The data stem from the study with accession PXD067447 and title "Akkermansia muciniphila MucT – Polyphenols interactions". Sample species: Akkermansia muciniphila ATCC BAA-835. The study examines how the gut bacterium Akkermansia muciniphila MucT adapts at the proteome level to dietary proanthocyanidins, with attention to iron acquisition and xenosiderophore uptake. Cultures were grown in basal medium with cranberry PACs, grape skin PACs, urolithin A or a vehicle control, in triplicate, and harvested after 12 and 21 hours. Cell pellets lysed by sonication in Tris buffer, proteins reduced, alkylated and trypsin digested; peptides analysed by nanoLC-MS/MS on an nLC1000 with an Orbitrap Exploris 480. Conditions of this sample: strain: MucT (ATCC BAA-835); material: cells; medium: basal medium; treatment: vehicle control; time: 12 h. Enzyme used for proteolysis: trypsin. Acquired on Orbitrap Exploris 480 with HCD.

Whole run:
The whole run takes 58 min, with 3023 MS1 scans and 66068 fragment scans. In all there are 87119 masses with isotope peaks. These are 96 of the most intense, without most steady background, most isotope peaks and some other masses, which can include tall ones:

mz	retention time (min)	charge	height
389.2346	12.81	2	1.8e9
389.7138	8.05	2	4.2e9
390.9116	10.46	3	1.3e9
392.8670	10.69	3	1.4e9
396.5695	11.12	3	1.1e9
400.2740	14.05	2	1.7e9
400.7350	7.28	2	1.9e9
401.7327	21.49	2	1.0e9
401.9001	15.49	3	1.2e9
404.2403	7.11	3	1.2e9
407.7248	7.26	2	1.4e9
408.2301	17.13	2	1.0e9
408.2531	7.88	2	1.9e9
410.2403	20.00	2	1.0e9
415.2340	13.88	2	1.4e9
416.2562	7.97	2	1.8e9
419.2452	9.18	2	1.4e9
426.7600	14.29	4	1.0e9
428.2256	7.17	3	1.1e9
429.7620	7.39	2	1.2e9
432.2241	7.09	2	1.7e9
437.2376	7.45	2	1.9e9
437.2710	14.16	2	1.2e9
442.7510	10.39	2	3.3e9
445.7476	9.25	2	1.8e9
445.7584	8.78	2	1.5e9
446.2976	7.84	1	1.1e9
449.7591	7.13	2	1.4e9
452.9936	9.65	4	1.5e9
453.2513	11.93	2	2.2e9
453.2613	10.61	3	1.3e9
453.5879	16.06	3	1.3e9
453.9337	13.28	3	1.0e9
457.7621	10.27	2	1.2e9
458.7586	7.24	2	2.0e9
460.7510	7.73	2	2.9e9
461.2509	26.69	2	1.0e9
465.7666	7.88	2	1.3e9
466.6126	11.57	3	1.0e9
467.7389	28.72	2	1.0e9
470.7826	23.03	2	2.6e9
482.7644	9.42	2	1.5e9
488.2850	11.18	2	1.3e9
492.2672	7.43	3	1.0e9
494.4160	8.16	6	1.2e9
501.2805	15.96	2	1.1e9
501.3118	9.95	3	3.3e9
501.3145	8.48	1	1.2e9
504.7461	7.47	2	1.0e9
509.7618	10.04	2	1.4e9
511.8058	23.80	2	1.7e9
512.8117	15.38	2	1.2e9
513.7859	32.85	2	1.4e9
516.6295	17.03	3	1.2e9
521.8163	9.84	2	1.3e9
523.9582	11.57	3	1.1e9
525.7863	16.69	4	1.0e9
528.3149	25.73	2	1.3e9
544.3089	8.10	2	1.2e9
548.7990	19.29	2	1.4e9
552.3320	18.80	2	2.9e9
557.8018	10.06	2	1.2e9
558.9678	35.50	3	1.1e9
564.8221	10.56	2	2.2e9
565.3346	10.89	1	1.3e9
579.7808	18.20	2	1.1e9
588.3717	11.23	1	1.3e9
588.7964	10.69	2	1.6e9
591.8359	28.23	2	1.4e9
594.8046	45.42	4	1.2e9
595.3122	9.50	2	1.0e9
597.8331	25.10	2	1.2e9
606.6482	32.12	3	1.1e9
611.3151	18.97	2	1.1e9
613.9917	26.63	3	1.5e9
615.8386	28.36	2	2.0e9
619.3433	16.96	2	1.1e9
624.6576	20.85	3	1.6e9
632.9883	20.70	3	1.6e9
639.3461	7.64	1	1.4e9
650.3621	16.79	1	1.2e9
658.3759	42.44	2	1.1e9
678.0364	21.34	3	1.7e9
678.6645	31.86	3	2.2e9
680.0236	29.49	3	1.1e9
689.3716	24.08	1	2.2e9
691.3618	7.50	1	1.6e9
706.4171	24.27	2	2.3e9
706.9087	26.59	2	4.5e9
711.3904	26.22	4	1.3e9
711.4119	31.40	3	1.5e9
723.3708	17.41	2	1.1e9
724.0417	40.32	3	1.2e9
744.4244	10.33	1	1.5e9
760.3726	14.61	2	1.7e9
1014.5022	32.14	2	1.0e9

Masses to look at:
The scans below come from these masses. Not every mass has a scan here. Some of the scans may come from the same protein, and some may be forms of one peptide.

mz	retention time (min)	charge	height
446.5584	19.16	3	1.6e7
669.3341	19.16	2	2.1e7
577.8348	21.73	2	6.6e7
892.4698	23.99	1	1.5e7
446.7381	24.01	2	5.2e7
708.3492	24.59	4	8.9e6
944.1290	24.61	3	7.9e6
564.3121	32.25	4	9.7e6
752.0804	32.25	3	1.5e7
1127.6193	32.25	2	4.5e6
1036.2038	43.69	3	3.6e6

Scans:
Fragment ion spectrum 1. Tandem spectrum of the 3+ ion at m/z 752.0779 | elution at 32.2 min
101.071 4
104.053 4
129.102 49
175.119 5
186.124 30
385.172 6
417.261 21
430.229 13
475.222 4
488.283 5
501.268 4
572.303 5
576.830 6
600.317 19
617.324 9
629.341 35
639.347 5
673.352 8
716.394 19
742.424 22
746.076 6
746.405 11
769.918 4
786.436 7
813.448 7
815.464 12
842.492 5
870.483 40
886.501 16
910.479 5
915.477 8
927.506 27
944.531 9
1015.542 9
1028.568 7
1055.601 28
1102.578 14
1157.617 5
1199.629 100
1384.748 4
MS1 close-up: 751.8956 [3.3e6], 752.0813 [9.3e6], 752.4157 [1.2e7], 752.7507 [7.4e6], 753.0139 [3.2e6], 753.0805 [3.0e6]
Assigned peaks: 101.071 = imm(Q), 175.119 = y1, 186.124 = internal GK, 385.172 = internal PSEA, 417.261 = b3, 488.283 = y4, 576.830 = b10++, 600.317 = y11++, 617.324 = y5, 629.341 = b5, 639.347 = internal PDLQGK, 716.394 = y6, 742.424 = b6, 746.076 = prec-H2O+++, 746.405 = prec-NH3+++, 769.918 = b14++, 813.448 = y15++, 815.464 = y7, 842.492 = a7, 870.483 = b7, 886.501 = y8, 910.479 = b8-NH3, 927.506 = b8, 1015.542 = y9, 1055.601 = b9, 1102.578 = y10, 1199.629 = y11, 1384.748 = y13
Proposed peptide: RFLPDLQGKPSEAVVEELAR
Est. probability: 99%
Could also be: none close
Protein: Verru_Chthon cassette protein A (Amuc_0172, B2ULX2)

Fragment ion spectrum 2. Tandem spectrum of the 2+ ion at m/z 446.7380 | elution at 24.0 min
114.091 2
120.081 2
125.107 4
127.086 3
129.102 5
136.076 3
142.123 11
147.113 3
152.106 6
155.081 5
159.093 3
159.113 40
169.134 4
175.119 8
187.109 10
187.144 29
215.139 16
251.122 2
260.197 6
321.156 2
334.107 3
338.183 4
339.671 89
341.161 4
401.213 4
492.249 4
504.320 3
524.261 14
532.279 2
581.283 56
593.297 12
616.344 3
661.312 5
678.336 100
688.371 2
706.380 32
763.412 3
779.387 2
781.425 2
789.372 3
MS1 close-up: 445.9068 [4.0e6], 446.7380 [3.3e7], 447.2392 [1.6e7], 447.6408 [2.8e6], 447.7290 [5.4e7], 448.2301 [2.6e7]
Assigned peaks: 127.086 = internal PG-CO, 136.076 = imm(Y), 155.081 = internal PG, 159.093 = imm(W), 175.119 = y1, 187.144 = a2, 215.139 = b2, 321.156 = y2-NH3, 338.183 = y2, 339.671 = y5++, 341.161 = internal PGW, 524.261 = y3, 581.283 = y4, 661.312 = y5-NH3, 678.336 = y5, 779.387 = y6
Proposed peptide: LTPGWYR
Est. probability: 99%
Could also be: none close
Protein: Verru_Chthon cassette protein A (Amuc_0172, B2ULX2)

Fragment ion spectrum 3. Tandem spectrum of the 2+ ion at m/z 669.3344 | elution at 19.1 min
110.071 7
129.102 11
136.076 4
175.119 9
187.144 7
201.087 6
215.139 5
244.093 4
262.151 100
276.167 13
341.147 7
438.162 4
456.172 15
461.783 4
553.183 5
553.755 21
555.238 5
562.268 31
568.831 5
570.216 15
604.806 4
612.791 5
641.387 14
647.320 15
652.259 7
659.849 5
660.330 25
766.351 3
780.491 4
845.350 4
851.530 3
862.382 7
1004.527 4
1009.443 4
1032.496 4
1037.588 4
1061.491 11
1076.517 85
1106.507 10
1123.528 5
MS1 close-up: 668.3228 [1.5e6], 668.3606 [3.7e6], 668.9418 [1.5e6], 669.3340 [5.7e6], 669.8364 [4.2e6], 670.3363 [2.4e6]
Relative to scan 2, the neutral mass is about 445.19 Da heavier. Shared peaks include scan 2's b2 and y1. Shifted by that mass, divided by the ion's charge: scan 2's y5 to 1123.528 (y9 here), y5++ to 562.268 (y9++ here).
Assigned peaks: 136.076 = imm(Y), 175.119 = y1, 187.144 = a2, 215.139 = b2, 262.151 = y2, 553.755 = y9-NH3++, 562.268 = y9++, 612.791 = y10++, 660.330 = prec-H2O++, 766.351 = y6-NH3, 1009.443 = y8-NH3, 1076.517 = b9, 1106.507 = y9-NH3, 1123.528 = y9
Proposed peptide: LTPGWYRSDSR
Est. probability: 90%
Could also be: none close
Protein: Verru_Chthon cassette protein A (Amuc_0172, B2ULX2)

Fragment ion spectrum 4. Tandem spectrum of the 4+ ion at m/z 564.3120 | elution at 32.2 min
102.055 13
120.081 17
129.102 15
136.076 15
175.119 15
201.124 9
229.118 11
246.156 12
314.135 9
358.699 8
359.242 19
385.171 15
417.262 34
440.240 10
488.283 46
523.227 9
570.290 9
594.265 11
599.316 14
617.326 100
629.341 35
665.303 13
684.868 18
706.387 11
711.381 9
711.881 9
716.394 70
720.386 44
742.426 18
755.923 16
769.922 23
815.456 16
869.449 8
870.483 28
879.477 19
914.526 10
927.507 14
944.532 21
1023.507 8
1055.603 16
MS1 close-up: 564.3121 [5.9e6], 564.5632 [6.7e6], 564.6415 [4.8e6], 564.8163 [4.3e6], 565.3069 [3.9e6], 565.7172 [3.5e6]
The same neutral mass as scan 1, at another charge and at about the same time. The peaks in common include that scan's b8, b9, b14++, y1, y4, y5, y6 and y7.
Assigned peaks: 102.055 = imm(E), 120.081 = imm(F), 175.119 = y1, 201.124 = internal DL-CO, 229.118 = internal DL, 246.156 = y2, 314.135 = internal PSE, 358.699 = y6++, 359.242 = y3, 385.171 = internal PSEA, 417.262 = b3, 488.283 = y4, 599.316 = y5-H2O, 617.326 = y5, 629.341 = b5, 684.868 = b12++, 711.381 = b13-H2O++, 711.881 = b13-H2O++ 13C, 716.394 = y6, 720.386 = b13++, 742.426 = b6, 769.922 = b14++, 815.456 = y7, 870.483 = b7, 927.507 = b8, 1055.603 = b9
Proposed peptide: RFLPDLQGKPSEAVVEELAR
Est. probability: 99%
Could also be: none close
Protein: Verru_Chthon cassette protein A (Amuc_0172, B2ULX2)

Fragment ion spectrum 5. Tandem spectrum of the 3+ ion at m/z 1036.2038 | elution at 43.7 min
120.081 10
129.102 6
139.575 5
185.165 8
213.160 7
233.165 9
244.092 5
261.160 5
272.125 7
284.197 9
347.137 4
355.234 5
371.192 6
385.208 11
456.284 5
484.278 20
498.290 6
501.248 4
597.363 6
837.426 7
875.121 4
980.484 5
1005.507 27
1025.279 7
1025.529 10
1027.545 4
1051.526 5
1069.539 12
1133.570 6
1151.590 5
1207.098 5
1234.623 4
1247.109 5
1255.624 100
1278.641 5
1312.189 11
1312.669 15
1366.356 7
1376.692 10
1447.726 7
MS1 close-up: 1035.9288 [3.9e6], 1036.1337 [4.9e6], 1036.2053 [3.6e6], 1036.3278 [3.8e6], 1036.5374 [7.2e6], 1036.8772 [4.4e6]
Assigned peaks: 120.081 = imm(F), 185.165 = a2, 213.160 = b2, 272.125 = internal AAE, 284.197 = b3, 355.234 = b4, 371.192 = internal VAAE, 385.208 = internal AAEL, 456.284 = a5, 484.278 = b5, 501.248 = internal PFQQ, 597.363 = b6, 1005.507 = y18++, 1069.539 = y19++, 1133.570 = y20++, 1207.098 = y21++, 1247.109 = y22-NH3++, 1255.624 = y22++, 1376.692 = y24++, 1447.726 = y26++
Proposed peptide: IVAAELPFQQPSSLAGFAGC[+71.0371]RLTPGWYR
Est. probability: 30%
Could also be: none close
Protein: Verru_Chthon cassette protein A (Amuc_0172, B2ULX2), if the peptide is right

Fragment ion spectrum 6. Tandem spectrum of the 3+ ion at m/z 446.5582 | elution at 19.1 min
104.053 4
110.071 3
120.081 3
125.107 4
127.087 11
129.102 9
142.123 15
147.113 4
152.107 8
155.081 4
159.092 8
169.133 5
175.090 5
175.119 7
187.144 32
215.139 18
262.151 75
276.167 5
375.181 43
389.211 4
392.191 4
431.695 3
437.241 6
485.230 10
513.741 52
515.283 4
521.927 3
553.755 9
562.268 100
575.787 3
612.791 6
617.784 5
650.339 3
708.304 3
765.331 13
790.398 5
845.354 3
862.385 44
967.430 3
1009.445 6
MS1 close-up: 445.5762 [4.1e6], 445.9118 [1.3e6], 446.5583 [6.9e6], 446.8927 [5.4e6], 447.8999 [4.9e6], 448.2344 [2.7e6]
The same neutral mass as scan 3, in a different charge state and at about the same time. Shared peaks include scan 3's b2, y1, y2, y9++ and y10++.
Assigned peaks: 127.087 = internal PG-CO, 155.081 = internal PG, 159.092 = imm(W), 175.119 = y1, 187.144 = a2, 215.139 = b2, 262.151 = y2, 375.181 = y9+++, 392.191 = y6++, 485.230 = y7++, 513.741 = y8++, 553.755 = y9-NH3++, 562.268 = y9++, 612.791 = y10++, 1009.445 = y8-NH3
Proposed peptide: LTPGWYRSDSR
Est. probability: 99%
Could also be: none close
Protein: Verru_Chthon cassette protein A (Amuc_0172, B2ULX2)

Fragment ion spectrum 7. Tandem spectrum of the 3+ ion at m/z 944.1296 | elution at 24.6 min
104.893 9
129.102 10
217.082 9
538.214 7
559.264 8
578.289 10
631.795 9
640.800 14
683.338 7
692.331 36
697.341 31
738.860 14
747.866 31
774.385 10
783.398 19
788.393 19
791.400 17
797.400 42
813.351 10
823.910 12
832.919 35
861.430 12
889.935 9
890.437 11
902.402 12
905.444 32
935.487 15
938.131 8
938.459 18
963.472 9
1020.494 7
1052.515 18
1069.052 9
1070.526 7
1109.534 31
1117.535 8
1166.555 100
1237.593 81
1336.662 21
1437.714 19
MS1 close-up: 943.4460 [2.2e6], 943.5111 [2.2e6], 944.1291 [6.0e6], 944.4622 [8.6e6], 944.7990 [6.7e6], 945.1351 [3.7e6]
Assigned peaks: 217.082 = b2, 559.264 = b10++, 578.289 = y5, 631.795 = b11-H2O++, 640.800 = b11++, 692.331 = y6, 697.341 = b12++, 738.860 = b13-H2O++, 747.866 = b13++, 788.393 = b14-H2O++, 791.400 = y7, 797.400 = b14++, 813.351 = b7-H2O, 823.910 = b15-H2O++, 832.919 = b15++, 861.430 = b16++, 889.935 = b17++, 890.437 = b17++ 13C, 902.402 = b8, 905.444 = y8, 938.131 = prec-H2O+++, 938.459 = prec-NH3+++, 963.472 = b18++, 1020.494 = b19++, 1052.515 = y9, 1069.052 = y20++, 1109.534 = y10, 1117.535 = b10, 1166.555 = y11, 1237.593 = y12, 1336.662 = y13, 1437.714 = y14
Proposed peptide: TDEGYKHASKYLTVAGGFNVNSTSQR
Est. probability: 99%
Could also be: none close
Protein: Verru_Chthon cassette protein A (Amuc_0172, B2ULX2)

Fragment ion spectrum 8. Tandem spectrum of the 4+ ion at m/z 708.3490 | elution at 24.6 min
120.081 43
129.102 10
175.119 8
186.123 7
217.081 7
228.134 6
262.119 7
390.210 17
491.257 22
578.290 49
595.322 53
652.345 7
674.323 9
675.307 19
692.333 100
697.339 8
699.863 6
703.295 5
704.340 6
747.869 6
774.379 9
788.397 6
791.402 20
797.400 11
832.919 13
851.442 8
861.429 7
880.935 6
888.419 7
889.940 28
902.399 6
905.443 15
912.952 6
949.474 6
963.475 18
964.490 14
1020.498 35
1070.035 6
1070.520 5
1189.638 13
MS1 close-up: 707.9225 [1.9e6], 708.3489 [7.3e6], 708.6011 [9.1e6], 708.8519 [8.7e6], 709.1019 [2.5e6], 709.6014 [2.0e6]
Same neutral mass as scan 7, at another charge and at about the same time. Shared peaks include that scan's b16++, b17++, b18++, b19++, y5, y6, y7 and y8.
Assigned peaks: 120.081 = imm(F), 175.119 = y1, 217.081 = b2, 228.134 = internal VAG, 262.119 = internal FN, 390.210 = y3, 491.257 = y4, 578.290 = y5, 674.323 = y6-H2O, 675.307 = y6-NH3, 692.333 = y6, 697.339 = b12++, 747.869 = b13++, 774.379 = y7-NH3, 788.397 = b14-H2O++, 791.402 = y7, 797.400 = b14++, 832.919 = b15++, 861.429 = b16++, 880.935 = b17-H2O++, 888.419 = y8-NH3, 889.940 = b17++, 902.399 = b8, 905.443 = y8, 963.475 = b18++, 1020.498 = b19++, 1070.035 = b20++
Proposed peptide: TDEGYKHASKYLTVAGGFNVNSTSQR
Est. probability: 99%
Could also be: none close
Protein: Verru_Chthon cassette protein A (Amuc_0172, B2ULX2)

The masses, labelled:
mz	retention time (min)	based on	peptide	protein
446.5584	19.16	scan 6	LTPGWYRSDSR	Verru_Chthon cassette protein A (B2ULX2)
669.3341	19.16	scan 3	LTPGWYRSDSR	Verru_Chthon cassette protein A (B2ULX2)
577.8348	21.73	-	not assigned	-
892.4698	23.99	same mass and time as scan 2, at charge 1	LTPGWYR	Verru_Chthon cassette protein A (B2ULX2)
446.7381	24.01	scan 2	LTPGWYR	Verru_Chthon cassette protein A (B2ULX2)
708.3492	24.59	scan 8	TDEGYKHASKYLTVAGGFNVNSTSQR	Verru_Chthon cassette protein A (B2ULX2)
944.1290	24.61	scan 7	TDEGYKHASKYLTVAGGFNVNSTSQR	Verru_Chthon cassette protein A (B2ULX2)
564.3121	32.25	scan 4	RFLPDLQGKPSEAVVEELAR	Verru_Chthon cassette protein A (B2ULX2)
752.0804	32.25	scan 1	RFLPDLQGKPSEAVVEELAR	Verru_Chthon cassette protein A (B2ULX2)
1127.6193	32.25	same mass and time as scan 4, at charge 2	RFLPDLQGKPSEAVVEELAR	Verru_Chthon cassette protein A (B2ULX2)
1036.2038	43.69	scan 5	IVAAELPFQQPSSLAGFAGC[+71.0371]RLTPGWYR (only a guess)	Verru_Chthon cassette protein A (B2ULX2), if the peptide is right

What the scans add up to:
- Scans 1, 2, 3, 4, 6, 7 and 8: 4 peptides of Verru_Chthon cassette protein A (Amuc_0172, B2ULX2). These scans cover residues 877-887 and 993-1038 of its 1299 residues. Scan 5 may belong here too.